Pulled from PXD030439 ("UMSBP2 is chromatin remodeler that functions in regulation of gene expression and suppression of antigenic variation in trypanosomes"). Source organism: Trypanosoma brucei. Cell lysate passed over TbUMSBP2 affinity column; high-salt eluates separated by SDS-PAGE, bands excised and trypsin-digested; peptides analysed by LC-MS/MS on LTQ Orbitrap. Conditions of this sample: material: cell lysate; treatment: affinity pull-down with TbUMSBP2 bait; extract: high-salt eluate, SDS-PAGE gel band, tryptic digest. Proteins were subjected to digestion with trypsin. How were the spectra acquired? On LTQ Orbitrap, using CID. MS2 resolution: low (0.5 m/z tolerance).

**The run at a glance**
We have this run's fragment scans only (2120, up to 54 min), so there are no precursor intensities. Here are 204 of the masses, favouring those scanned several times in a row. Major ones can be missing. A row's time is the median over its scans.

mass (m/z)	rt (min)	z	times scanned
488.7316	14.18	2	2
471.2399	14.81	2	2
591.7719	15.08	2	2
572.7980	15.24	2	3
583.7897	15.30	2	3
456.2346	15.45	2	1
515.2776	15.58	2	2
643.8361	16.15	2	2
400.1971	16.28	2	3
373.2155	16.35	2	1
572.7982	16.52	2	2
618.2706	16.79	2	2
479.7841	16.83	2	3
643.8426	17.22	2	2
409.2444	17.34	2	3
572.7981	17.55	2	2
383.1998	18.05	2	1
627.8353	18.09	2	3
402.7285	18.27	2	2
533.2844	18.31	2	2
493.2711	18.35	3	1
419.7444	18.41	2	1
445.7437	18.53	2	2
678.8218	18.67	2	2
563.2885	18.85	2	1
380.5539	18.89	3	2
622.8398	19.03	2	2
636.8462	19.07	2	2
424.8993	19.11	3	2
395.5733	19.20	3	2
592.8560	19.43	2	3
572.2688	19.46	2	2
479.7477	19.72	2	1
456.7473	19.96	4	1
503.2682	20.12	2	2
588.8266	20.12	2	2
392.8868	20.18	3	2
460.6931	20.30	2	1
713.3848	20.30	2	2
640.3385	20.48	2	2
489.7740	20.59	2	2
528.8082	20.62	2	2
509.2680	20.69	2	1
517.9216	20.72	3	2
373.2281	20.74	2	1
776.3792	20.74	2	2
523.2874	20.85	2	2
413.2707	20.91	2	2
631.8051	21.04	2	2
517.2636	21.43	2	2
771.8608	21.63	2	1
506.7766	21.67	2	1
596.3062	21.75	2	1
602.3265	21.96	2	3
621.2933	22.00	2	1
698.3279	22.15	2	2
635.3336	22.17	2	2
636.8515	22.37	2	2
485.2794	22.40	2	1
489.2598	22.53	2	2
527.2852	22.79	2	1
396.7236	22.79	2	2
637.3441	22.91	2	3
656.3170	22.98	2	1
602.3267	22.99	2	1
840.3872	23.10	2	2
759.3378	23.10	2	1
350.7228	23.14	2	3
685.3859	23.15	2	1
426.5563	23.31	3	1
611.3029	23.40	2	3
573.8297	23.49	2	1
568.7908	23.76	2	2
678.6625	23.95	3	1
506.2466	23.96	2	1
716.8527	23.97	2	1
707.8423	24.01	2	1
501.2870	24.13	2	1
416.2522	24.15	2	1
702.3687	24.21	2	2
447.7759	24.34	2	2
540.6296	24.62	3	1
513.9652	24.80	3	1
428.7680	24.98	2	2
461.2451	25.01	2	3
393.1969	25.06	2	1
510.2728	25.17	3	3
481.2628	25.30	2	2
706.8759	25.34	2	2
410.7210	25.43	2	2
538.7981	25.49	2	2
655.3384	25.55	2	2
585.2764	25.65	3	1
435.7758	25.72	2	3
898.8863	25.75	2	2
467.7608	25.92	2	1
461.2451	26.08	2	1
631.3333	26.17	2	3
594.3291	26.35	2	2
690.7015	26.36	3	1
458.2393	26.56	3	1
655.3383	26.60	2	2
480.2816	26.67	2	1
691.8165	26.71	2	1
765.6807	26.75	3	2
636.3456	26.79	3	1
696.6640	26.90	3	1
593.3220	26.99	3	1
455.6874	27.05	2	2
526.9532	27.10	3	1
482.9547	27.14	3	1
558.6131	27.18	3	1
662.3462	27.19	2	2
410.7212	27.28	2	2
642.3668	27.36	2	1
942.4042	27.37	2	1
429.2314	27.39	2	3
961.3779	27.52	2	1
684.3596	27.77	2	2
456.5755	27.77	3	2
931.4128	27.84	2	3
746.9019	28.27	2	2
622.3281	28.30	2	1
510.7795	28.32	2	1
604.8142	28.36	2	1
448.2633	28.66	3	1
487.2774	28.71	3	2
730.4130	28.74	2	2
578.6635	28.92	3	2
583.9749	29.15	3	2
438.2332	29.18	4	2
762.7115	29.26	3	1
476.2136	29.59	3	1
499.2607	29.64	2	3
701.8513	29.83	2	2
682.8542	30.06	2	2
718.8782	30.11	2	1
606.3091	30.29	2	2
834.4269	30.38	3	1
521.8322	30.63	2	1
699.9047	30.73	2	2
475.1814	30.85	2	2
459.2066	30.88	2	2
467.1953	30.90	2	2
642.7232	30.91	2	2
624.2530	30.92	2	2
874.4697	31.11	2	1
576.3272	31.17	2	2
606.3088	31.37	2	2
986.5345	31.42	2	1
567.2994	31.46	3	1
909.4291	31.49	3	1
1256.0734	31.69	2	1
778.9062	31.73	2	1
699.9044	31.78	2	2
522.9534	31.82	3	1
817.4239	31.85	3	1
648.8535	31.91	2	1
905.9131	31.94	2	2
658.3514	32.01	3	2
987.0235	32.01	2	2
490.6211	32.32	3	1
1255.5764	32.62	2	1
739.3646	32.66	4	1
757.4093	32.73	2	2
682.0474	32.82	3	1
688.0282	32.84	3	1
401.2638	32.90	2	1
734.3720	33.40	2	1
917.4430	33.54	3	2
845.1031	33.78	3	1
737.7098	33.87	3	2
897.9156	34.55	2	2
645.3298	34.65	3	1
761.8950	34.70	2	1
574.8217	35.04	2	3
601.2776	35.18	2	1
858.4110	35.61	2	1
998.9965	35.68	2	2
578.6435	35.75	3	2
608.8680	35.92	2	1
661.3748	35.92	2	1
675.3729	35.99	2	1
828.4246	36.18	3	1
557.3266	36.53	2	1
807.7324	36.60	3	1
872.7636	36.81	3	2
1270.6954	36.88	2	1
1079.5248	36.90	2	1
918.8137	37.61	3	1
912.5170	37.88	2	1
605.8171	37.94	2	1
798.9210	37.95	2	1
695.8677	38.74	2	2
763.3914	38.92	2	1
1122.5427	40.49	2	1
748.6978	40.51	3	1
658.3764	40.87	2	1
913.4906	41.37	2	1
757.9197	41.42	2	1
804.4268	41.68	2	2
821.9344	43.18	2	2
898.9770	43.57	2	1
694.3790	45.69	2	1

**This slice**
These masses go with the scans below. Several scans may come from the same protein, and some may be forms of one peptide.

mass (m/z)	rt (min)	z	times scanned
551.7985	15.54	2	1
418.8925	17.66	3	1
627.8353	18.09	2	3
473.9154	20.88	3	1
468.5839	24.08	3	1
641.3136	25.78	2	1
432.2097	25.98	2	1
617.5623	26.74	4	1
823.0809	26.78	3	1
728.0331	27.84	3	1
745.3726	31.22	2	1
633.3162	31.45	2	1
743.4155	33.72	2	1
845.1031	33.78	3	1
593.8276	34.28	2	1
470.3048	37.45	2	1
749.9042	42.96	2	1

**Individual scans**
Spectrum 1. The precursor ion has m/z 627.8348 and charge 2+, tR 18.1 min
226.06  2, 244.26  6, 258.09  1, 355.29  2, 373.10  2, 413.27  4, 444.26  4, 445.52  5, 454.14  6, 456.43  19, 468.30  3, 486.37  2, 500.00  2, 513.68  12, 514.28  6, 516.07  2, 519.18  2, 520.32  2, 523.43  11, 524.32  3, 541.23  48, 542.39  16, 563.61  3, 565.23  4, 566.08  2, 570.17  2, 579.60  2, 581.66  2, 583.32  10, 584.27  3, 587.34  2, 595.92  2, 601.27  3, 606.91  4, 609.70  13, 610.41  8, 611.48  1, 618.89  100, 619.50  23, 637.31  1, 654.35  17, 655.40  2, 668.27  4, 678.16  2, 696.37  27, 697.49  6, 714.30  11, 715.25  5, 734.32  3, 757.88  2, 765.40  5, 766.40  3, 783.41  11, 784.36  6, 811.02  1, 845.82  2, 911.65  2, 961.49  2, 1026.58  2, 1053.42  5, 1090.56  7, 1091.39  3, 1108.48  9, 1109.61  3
Peak annotations: 618.89 (p-H2O++), 541.23 (y5), 696.37 (b6-H2O), 456.43 (y8++), 654.35 (y6), 542.39 (y5 13C), 513.68 (y9++), 714.30 (b6), 783.41 (y7), 583.32 (b5-H2O), 1108.48 (b10), 1090.56 (b10-H2O), 697.49 (b6-H2O 13C), 784.36 (y7 13C), 454.14 (b4-H2O), 765.40 (y7-H2O), 715.25 (b6 13C), 1109.61 (b10 13C), 601.27 (b5), 1026.58 (y9), 961.49 (b9-H2O), 655.40 (y6 13C)
Likeliest peptide: EVDKELPPAEK
Est. probability: 0.99
Runners-up: none
Protein: pyruvate dehydrogenase (acetyl-transferring) (Tb10.389.0890, Q388X3)

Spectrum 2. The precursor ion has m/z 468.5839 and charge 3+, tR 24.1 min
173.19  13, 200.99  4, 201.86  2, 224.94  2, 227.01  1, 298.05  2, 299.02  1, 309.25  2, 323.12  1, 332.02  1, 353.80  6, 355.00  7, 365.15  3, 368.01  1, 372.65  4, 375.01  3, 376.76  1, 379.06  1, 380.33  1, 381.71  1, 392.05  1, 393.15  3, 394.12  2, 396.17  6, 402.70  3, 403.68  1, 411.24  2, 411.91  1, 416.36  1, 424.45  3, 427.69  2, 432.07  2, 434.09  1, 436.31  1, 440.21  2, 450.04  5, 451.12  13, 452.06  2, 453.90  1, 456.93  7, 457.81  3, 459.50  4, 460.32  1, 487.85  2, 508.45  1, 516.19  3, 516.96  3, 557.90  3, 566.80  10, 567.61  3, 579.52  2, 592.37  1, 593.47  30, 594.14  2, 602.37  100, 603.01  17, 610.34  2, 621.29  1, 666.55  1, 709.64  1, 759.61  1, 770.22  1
Peak annotations: 602.37 (y11++), 593.47 (y11-H2O++), 173.19 (a2), 566.80 (y10++), 200.99 (b2), 516.19 (y9++)
Likeliest peptide: SIATGTNPIDMKR
Est. probability: 0.99
Runners-up: none
Protein: Chaperonin HSP60, mitochondrial (HSP60, Q37683)

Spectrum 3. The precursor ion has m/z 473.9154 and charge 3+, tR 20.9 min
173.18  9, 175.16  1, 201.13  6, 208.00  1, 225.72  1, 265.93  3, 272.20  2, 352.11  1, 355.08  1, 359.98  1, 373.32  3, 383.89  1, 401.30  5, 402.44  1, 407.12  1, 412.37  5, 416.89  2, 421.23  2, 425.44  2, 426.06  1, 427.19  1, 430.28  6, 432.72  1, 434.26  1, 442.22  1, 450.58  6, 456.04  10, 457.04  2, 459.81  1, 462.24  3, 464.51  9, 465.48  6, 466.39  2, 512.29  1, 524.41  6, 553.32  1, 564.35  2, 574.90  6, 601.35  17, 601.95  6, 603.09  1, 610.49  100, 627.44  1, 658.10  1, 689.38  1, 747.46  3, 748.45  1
Compared with scan 2, the neutral mass is about 15.99 Da heavier. Recurring here: that scan's b2. Moved by the same mass, divided by the ion's charge: scan 2's y9++ to 524.41, y10++ to 574.90, y11++ to 610.49.
Peak annotations: 610.49 (y11++), 601.35 (y11-H2O++), 173.18 (a2), 574.90 (y10++), 524.41 (y9++), 430.28 (b5), 201.13 (b2), 373.32 (b4), 272.20 (b3)
Likeliest peptide: SIATGTNPIDM(ox)KR
Est. probability: 0.99
Runners-up: none
Protein: Chaperonin HSP60, mitochondrial (HSP60, Q37683)

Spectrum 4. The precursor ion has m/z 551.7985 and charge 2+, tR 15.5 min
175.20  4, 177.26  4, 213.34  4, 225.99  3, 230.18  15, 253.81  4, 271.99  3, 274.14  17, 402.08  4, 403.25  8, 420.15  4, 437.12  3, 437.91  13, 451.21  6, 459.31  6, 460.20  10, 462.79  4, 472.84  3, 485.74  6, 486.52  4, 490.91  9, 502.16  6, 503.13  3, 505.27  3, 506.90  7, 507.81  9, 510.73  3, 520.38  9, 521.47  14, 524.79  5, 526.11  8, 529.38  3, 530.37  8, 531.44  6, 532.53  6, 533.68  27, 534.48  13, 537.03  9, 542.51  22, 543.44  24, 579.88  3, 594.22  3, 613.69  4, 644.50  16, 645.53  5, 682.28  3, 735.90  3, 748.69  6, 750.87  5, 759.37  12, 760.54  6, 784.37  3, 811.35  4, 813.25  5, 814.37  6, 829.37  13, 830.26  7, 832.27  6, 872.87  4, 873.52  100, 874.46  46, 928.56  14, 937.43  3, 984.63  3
Peak annotations: 873.52 (y7), 874.46 (y7 13C), 274.14 (y2), 644.50 (y5), 230.18 (b2), 928.56 (b8), 829.37 (b7), 759.37 (y6), 403.25 (y3), 830.26 (b7 13C), 760.54 (y6 13C), 459.31 (b4), 645.53 (y5 13C), 175.20 (y1), 811.35 (b7-H2O), 984.63 (y8-NH3), 682.28 (b6-H2O)
Likeliest peptide: TKNDIQEVR
Est. probability: 0.99
Runners-up: none
Protein: pyruvate dehydrogenase (acetyl-transferring) (Tb10.389.0890, Q388X3)

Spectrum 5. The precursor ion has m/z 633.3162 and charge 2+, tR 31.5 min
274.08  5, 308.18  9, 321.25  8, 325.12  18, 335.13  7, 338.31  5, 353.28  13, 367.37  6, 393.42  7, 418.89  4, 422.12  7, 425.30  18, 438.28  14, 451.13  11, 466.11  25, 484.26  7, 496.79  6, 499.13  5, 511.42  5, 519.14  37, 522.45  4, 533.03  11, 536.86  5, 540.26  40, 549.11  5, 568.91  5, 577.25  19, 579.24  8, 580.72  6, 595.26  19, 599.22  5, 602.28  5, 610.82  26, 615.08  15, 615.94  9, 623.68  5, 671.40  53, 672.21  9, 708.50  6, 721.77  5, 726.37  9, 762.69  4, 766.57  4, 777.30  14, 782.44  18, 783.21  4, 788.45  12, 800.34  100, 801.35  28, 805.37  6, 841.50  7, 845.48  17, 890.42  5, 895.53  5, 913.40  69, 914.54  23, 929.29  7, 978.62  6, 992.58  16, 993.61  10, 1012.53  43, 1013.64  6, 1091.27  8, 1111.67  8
Peak annotations: 800.34 (y6), 913.40 (y7), 671.40 (y5), 1012.53 (y8), 540.26 (y4), 801.35 (y6 13C), 914.54 (y7 13C), 577.25 (b6-H2O), 595.26 (b6), 425.30 (y3), 438.28 (a5), 353.28 (b4), 672.21 (y5 13C), 726.37 (b7), 1111.67 (y9), 321.25 (y2-NH3), 335.13 (b4-H2O), 841.50 (b8), 708.50 (b7-H2O), 1013.64 (y8 13C), 338.31 (y2)
Likeliest peptide: GPVVLEMDSYR
Est. probability: 0.99
Runners-up: none
Protein: pyruvate dehydrogenase (acetyl-transferring) (Tb10.389.0890, Q388X3)

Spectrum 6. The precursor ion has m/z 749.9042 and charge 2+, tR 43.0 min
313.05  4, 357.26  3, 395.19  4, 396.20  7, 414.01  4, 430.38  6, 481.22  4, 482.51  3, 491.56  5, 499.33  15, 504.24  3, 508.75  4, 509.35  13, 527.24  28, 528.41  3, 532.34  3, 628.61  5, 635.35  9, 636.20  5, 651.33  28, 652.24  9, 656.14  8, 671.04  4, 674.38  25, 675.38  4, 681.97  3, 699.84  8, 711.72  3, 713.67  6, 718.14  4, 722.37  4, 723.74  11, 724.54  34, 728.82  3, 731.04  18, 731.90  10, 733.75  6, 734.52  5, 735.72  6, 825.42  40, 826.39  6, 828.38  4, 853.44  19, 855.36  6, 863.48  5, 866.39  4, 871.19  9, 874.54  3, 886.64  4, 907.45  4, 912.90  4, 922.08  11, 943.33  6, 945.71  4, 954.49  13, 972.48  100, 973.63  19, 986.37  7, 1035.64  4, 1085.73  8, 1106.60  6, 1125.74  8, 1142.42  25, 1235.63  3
Peak annotations: 972.48 (y8), 825.42 (y7), 724.54 (y6), 527.24 (b6), 674.38 (b7), 1142.42 (y10), 973.63 (y8 13C), 499.33 (a6), 954.49 (y8-H2O), 509.35 (b6-H2O), 656.14 (b7-H2O), 396.20 (b5-H2O), 826.39 (y7 13C), 1106.60 (b11), 675.38 (b7 13C), 357.26 (b4), 1235.63 (b12-H2O), 528.41 (b6 13C)
Likeliest peptide: GGELGIFTPSFFVK
Est. probability: 0.99
Runners-up: none
Protein: Methyltransferase (Tb10.6k15.3820, Q4FKJ2)

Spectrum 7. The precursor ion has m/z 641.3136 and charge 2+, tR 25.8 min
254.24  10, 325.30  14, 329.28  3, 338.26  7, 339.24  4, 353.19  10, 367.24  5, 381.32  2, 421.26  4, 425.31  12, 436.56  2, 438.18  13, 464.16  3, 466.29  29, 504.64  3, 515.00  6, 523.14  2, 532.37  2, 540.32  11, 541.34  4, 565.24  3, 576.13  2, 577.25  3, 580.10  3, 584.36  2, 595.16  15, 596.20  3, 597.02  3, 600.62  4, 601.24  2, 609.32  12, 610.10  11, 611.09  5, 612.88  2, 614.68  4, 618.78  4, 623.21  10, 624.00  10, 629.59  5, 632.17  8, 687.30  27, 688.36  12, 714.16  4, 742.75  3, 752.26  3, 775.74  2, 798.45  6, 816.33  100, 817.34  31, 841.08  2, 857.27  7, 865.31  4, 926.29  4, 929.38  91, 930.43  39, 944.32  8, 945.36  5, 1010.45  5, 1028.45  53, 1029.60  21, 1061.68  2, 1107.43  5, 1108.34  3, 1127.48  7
Compared with scan 5, the neutral mass is about 15.99 Da heavier. Recurring here: scan 5's b4, b6, y2, y3 and y4. Moved by the same mass: that scan's b8 to 857.27, y5 to 687.30, y6 to 816.33, y7 to 929.38, y8 to 1028.45.
Peak annotations: 816.33 (y6), 929.38 (y7), 1028.45 (y8), 930.43 (y7 13C), 817.34 (y6 13C), 466.29 (b5), 687.30 (y5), 1029.60 (y8 13C), 595.16 (b6), 325.30 (a4), 425.31 (y3), 688.36 (y5 13C), 540.32 (y4), 353.19 (b4), 254.24 (b3), 632.17 (p-H2O++), 944.32 (b9), 1127.48 (y9), 857.27 (b8), 338.26 (y2), 1010.45 (y8-H2O), 945.36 (b9 13C), 1107.43 (b10), 541.34 (y4 13C), 926.29 (b9-H2O), 577.25 (b6-H2O), 1108.34 (b10 13C), 596.20 (b6 13C), 523.14 (y4-NH3)
Likeliest peptide: GPVVLEM(ox)DSYR
Est. probability: 0.99
Runners-up: none
Protein: pyruvate dehydrogenase (acetyl-transferring) (Tb10.389.0890, Q388X3)

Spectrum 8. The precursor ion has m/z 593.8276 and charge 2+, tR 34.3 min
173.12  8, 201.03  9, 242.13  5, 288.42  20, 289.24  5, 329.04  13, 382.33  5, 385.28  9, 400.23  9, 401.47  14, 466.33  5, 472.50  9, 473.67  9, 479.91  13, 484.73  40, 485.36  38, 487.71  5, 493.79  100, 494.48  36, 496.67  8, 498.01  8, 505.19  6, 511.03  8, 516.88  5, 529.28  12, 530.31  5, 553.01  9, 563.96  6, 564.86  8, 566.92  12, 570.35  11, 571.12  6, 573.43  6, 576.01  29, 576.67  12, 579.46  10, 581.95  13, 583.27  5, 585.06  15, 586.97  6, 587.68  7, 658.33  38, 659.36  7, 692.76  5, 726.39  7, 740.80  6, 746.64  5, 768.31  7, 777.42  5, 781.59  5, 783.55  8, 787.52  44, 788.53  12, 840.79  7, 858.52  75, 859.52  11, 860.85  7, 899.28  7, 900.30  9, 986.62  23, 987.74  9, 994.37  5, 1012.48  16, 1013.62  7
Peak annotations: 493.79 (y9++), 858.52 (y8), 787.52 (y7), 658.33 (y6), 986.62 (y9), 288.42 (y2), 1012.48 (b10), 585.06 (p-H2O++), 401.47 (y3), 329.04 (b3), 788.53 (y7 13C), 529.28 (b5), 570.35 (y5-NH3), 859.52 (y8 13C), 472.50 (y4), 201.03 (b2), 400.23 (b4), 987.74 (y9 13C), 173.12 (a2), 768.31 (b8-H2O), 659.36 (y6 13C), 1013.62 (b10 13C), 382.33 (b4-H2O), 530.31 (b5 13C), 583.27 (b6-NH3)
Likeliest peptide: SIQAEADALLR
Est. probability: 0.99
Runners-up: none
Protein: Ubiquitin-like domain-containing protein (Tb09.160.0370, Q38G04)

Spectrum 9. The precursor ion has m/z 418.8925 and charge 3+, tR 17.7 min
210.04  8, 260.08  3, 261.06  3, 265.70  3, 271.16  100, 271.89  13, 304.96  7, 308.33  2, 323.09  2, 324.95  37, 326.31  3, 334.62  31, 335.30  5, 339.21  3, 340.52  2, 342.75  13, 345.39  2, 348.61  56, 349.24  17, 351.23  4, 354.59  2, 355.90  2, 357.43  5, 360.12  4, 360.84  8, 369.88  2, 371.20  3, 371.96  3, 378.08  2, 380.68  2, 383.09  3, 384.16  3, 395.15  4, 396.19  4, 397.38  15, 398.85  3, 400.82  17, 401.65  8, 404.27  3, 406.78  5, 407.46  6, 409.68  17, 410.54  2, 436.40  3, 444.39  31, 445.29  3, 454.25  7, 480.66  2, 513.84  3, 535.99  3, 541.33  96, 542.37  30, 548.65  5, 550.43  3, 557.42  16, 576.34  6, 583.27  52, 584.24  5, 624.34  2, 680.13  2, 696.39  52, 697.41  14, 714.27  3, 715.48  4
Peak annotations: 271.16 (y5++), 541.33 (y5), 444.39 (y4), 542.37 (y5 13C), 397.38 (b7-H2O++), 714.27 (b6), 445.29 (y4 13C)
Likeliest peptide: EVDKELPPAEK
Est. probability: 0.85
Runners-up: none
Protein: pyruvate dehydrogenase (acetyl-transferring) (Tb10.389.0890, Q388X3)

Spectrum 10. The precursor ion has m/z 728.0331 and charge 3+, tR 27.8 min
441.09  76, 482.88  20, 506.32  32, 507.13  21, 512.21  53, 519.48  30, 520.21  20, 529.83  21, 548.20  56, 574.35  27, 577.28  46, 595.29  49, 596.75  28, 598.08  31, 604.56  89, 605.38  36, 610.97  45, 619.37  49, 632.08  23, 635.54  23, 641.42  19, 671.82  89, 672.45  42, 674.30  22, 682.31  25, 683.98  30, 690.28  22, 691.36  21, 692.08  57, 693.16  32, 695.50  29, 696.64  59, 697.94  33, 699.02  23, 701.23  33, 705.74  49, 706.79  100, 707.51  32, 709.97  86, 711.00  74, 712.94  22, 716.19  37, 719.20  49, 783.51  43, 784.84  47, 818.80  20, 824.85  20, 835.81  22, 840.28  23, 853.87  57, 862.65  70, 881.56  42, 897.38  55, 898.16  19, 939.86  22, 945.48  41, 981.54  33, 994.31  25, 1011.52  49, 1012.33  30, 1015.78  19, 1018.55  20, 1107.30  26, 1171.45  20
Peak annotations: 671.82 (b13++), 441.09 (y3), 897.38 (y9), 512.21 (y4), 619.37 (y12++), 719.20 (y14++), 1011.52 (y10), 783.51 (y7), 945.48 (b9), 506.32 (y10++), 1012.33 (y10 13C), 840.28 (y8), 835.81 (b17++), 529.83 (b10++), 1171.45 (b11), 1018.55 (b20++)
Likeliest peptide: ATITKDDTVLLNGGGDVAM(ox)M(ox)K
Est. probability: 0.99
Runners-up: none
Protein: Chaperonin HSP60, mitochondrial (HSP60, Q37683)

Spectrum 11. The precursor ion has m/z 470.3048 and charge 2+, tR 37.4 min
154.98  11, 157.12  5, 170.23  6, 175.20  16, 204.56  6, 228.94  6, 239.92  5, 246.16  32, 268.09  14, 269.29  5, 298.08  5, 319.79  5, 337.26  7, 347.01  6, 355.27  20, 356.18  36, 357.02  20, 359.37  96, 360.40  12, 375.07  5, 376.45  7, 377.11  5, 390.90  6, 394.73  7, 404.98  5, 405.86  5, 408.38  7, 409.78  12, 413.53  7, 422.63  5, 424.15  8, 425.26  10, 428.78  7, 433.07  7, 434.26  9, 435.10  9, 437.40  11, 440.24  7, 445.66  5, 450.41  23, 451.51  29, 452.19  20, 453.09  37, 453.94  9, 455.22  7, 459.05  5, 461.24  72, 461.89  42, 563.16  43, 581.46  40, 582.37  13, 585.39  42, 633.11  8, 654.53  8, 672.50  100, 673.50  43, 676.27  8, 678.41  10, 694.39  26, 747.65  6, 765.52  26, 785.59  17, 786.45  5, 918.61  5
Peak annotations: 672.50 (y6), 359.37 (y3), 461.24 (p-H2O++), 673.50 (y6 13C), 585.39 (y5), 581.46 (b6), 246.16 (y2), 694.39 (b7), 765.52 (b8), 450.41 (b5-H2O), 355.27 (b4), 785.59 (y7), 175.20 (y1), 268.09 (b3), 582.37 (b6 13C), 360.40 (y3 13C), 154.98 (b2), 654.53 (y6-H2O), 337.26 (b4-H2O), 747.65 (b8-H2O), 786.45 (y7 13C), 157.12 (y1-H2O)
Likeliest peptide: GPLSLLIAR
Est. probability: 0.99
Runners-up: none
Protein: Methyltransferase (Tb10.6k15.3820, Q4FKJ2)

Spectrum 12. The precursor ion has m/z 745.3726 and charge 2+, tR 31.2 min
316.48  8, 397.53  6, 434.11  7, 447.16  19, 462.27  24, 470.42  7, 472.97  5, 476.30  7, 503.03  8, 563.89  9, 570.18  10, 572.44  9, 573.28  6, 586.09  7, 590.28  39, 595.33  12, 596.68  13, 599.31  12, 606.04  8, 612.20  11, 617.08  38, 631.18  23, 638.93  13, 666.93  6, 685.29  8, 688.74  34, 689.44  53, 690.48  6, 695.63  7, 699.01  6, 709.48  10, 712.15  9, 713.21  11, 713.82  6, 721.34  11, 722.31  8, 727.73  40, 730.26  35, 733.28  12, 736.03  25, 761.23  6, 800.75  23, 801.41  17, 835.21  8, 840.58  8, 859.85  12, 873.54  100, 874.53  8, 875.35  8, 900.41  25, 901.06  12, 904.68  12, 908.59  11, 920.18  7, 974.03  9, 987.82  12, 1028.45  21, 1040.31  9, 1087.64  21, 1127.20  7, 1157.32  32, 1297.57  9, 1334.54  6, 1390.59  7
Peak annotations: 873.54 (y8), 689.44 (y6), 590.28 (y5), 617.08 (b6), 730.26 (b7), 1157.32 (b11), 900.41 (b9), 462.27 (y4), 1028.45 (b10), 1087.64 (y10), 801.41 (b8), 599.31 (b6-H2O), 1297.57 (b13-H2O), 874.53 (y8 13C), 1390.59 (y13), 690.48 (y6 13C)
Likeliest peptide: VDGMDVLAVQEGTR
Est. probability: 0.99
Runners-up: none
Protein: pyruvate dehydrogenase (acetyl-transferring) (Tb10.389.0890, Q388X3)

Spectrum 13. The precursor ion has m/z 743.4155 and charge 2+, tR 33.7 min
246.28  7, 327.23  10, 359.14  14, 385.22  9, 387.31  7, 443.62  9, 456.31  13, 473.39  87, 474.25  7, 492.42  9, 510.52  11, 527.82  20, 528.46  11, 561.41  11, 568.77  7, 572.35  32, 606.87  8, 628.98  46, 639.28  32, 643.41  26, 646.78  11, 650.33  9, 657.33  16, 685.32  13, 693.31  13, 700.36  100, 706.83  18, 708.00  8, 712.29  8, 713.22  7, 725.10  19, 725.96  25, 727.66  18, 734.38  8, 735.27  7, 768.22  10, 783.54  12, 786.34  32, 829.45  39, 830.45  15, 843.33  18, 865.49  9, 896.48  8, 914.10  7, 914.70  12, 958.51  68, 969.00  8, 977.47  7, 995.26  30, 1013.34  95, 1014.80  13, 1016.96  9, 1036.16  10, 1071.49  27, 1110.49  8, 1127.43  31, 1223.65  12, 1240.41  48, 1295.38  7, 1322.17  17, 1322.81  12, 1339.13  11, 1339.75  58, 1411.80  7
Peak annotations: 700.36 (y7), 1013.34 (b10), 473.39 (y4), 958.51 (y9), 1339.75 (b13), 1240.41 (b12), 829.45 (y8), 639.28 (b6-H2O), 572.35 (y5), 786.34 (b7), 1127.43 (b11), 1071.49 (y10), 643.41 (y6), 843.33 (b8), 657.33 (b6), 830.45 (y8 13C), 359.14 (y3), 456.31 (y4-NH3), 1223.65 (b12-NH3), 528.46 (b5), 768.22 (b7-H2O), 896.48 (b9-H2O), 1110.49 (b11-NH3), 734.38 (p-H2O++), 246.28 (y2), 474.25 (y4 13C), 387.31 (a4)
Likeliest peptide: ATEILEEGAVNLVK
Est. probability: 0.99
Runners-up: none
Protein: Methyltransferase (Tb10.6k15.3820, Q4FKJ2)

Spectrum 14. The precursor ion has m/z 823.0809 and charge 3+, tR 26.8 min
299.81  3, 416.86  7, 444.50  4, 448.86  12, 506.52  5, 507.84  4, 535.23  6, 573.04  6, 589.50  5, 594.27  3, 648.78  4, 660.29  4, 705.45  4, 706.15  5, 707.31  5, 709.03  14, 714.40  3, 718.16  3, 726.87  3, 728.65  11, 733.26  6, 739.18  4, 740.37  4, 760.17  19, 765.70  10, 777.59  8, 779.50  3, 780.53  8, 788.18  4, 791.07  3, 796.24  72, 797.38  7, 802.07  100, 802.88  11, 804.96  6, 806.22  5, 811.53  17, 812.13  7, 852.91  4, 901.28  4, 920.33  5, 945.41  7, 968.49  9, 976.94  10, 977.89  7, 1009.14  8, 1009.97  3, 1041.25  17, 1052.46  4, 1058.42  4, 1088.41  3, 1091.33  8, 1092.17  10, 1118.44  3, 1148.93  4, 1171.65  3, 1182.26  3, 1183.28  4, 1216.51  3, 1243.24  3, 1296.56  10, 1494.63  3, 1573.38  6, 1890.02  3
Compared with scan 10, this peptide measures about 285.14 Da heavier. The peaks in common include scan 10's b9 and b11. Shifted by that mass, divided by the ion's charge: scan 10's y10 to 1296.56 (y12 here), y10++ to 648.78 (y12++ here).
Peak annotations: 760.17 (y21-NH3+++ or y21-H2O+++), 1041.25 (y19++), 811.53 (y15++), 448.86 (y7++), 976.94 (y18++), 1296.56 (y12), 780.53 (y6-NH3), 1091.33 (y20++), 945.41 (b9), 852.91 (y16-H2O++), 1058.42 (b10), 705.45 (y13++), 648.78 (y12++), 779.50 (y6-H2O), 1171.65 (b11)
Likeliest peptide: ATITKDDTVLLNGGGDVAM(ox)M(ox)KER
Est. probability: 0.99
Runners-up: none
Protein: Chaperonin HSP60, mitochondrial (HSP60, Q37683)

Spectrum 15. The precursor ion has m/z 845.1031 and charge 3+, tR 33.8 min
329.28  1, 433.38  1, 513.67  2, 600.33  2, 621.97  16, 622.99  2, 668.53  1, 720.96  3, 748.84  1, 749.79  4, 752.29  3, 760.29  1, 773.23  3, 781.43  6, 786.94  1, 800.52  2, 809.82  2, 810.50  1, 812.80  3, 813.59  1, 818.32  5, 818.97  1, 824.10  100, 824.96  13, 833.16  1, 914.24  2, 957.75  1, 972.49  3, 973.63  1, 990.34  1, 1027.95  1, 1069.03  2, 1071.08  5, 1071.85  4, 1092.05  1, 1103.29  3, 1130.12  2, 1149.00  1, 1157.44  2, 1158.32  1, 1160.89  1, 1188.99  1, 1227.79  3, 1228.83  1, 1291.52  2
Peak annotations: 621.97 (b11++), 781.43 (b14++), 1103.29 (y20++), 1291.52 (y12)
Likeliest peptide: RGDYIPGLRVDGM(ox)DVLAVQEGTR
Est. probability: 0.90
Runners-up: none
Protein: pyruvate dehydrogenase (acetyl-transferring) (Tb10.389.0890, Q388X3)

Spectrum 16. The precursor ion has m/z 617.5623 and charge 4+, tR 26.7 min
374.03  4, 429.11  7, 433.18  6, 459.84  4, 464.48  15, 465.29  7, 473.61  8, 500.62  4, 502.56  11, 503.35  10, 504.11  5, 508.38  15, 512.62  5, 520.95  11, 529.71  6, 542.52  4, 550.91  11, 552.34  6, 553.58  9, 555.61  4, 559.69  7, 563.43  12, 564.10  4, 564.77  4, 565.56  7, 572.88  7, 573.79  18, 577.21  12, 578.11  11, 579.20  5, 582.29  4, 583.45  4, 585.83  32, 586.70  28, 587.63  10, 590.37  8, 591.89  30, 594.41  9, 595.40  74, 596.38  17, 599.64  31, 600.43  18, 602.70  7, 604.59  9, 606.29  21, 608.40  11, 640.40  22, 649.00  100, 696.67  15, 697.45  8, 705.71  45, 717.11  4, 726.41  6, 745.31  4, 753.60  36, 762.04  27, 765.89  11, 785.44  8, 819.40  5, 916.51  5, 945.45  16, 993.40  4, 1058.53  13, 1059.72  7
Same neutral mass as scan 14, at another charge and at about the same time. Recurring here: scan 14's b9, b10, y12++ and y13++.
Peak annotations: 649.00 (y12++), 705.71 (y13++), 591.89 (y11++), 762.04 (y14++), 945.45 (b9), 508.38 (y14+++), 1058.53 (b10), 563.43 (y10++), 765.89 (y21+++), 1059.72 (b10 13C), 726.41 (y5), 993.40 (y8-H2O), 745.31 (b7)
Likeliest peptide: ATITKDDTVLLNGGGDVAM(ox)M(ox)KER
Est. probability: 0.90
Runners-up: none
Protein: Chaperonin HSP60, mitochondrial (HSP60, Q37683)

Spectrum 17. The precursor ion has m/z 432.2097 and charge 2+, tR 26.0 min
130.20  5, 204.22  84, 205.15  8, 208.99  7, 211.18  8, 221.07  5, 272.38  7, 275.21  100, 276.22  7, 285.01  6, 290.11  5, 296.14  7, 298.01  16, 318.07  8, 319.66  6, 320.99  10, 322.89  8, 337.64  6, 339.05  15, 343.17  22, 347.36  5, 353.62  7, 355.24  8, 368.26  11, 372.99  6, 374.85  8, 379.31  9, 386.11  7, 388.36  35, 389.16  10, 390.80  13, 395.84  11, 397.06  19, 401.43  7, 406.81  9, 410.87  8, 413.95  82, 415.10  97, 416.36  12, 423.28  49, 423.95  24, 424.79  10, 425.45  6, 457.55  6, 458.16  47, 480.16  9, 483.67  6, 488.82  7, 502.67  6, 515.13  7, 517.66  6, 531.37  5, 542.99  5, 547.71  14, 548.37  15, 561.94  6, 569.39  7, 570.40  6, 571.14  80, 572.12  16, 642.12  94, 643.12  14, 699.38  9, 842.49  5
Peak annotations: 275.21 (y3), 204.22 (y2), 423.28 (p-H2O++), 458.16 (b3-H2O), 388.36 (y4), 298.01 (b2-H2O), 548.37 (y5), 389.16 (y4 13C), 699.38 (b6-H2O), 130.20 (y1-NH3), 531.37 (y5-NH3)
Likeliest peptide: EWC(cam)LAGK
Est. probability: 0.95
Runners-up: none
Protein: pyruvate dehydrogenase (acetyl-transferring) (Tb10.389.0890, Q388X3)

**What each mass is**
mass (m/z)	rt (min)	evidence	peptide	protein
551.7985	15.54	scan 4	TKNDIQEVR	pyruvate dehydrogenase (acetyl-transferring) (Q388X3)
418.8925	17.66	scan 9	EVDKELPPAEK	pyruvate dehydrogenase (acetyl-transferring) (Q388X3)
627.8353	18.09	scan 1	EVDKELPPAEK	pyruvate dehydrogenase (acetyl-transferring) (Q388X3)
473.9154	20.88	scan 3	SIATGTNPIDM(ox)KR	HSP60
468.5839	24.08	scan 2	SIATGTNPIDMKR	HSP60
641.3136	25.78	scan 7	GPVVLEM(ox)DSYR	pyruvate dehydrogenase (acetyl-transferring) (Q388X3)
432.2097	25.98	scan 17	EWC(cam)LAGK	pyruvate dehydrogenase (acetyl-transferring) (Q388X3)
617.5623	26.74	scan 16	ATITKDDTVLLNGGGDVAM(ox)M(ox)KER	HSP60
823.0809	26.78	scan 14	ATITKDDTVLLNGGGDVAM(ox)M(ox)KER	HSP60
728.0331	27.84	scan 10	ATITKDDTVLLNGGGDVAM(ox)M(ox)K	HSP60
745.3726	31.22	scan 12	VDGMDVLAVQEGTR	pyruvate dehydrogenase (acetyl-transferring) (Q388X3)
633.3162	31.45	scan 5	GPVVLEMDSYR	pyruvate dehydrogenase (acetyl-transferring) (Q388X3)
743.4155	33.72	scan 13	ATEILEEGAVNLVK	Methyltransferase (Q4FKJ2)
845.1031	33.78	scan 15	RGDYIPGLRVDGM(ox)DVLAVQEGTR	pyruvate dehydrogenase (acetyl-transferring) (Q388X3)
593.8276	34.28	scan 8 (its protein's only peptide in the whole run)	SIQAEADALLR	Ubiquitin-like domain-containing protein (Q38G04) (rests on one peptide)
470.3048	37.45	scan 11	GPLSLLIAR	Methyltransferase (Q4FKJ2)
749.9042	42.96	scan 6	GGELGIFTPSFFVK	Methyltransferase (Q4FKJ2)

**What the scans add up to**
- Scans 1, 4, 5, 7, 9, 12, 15 and 17: 6 peptides of pyruvate dehydrogenase (acetyl-transferring) (Tb10.389.0890, Q388X3). These scans cover residues 236-258, 262-279, 294-302 and 336-346 of its 378 residues.
- Scans 2, 3, 10, 14 and 16: 3 peptides of Chaperonin HSP60, mitochondrial (HSP60, Q37683). These scans cover residues 113-125 and 333-355 of its 562 residues.
- Scans 6, 11 and 13: 3 peptides of Methyltransferase (Tb10.6k15.3820, Q4FKJ2). These scans cover residues 7-15 and 320-347 of its 359 residues.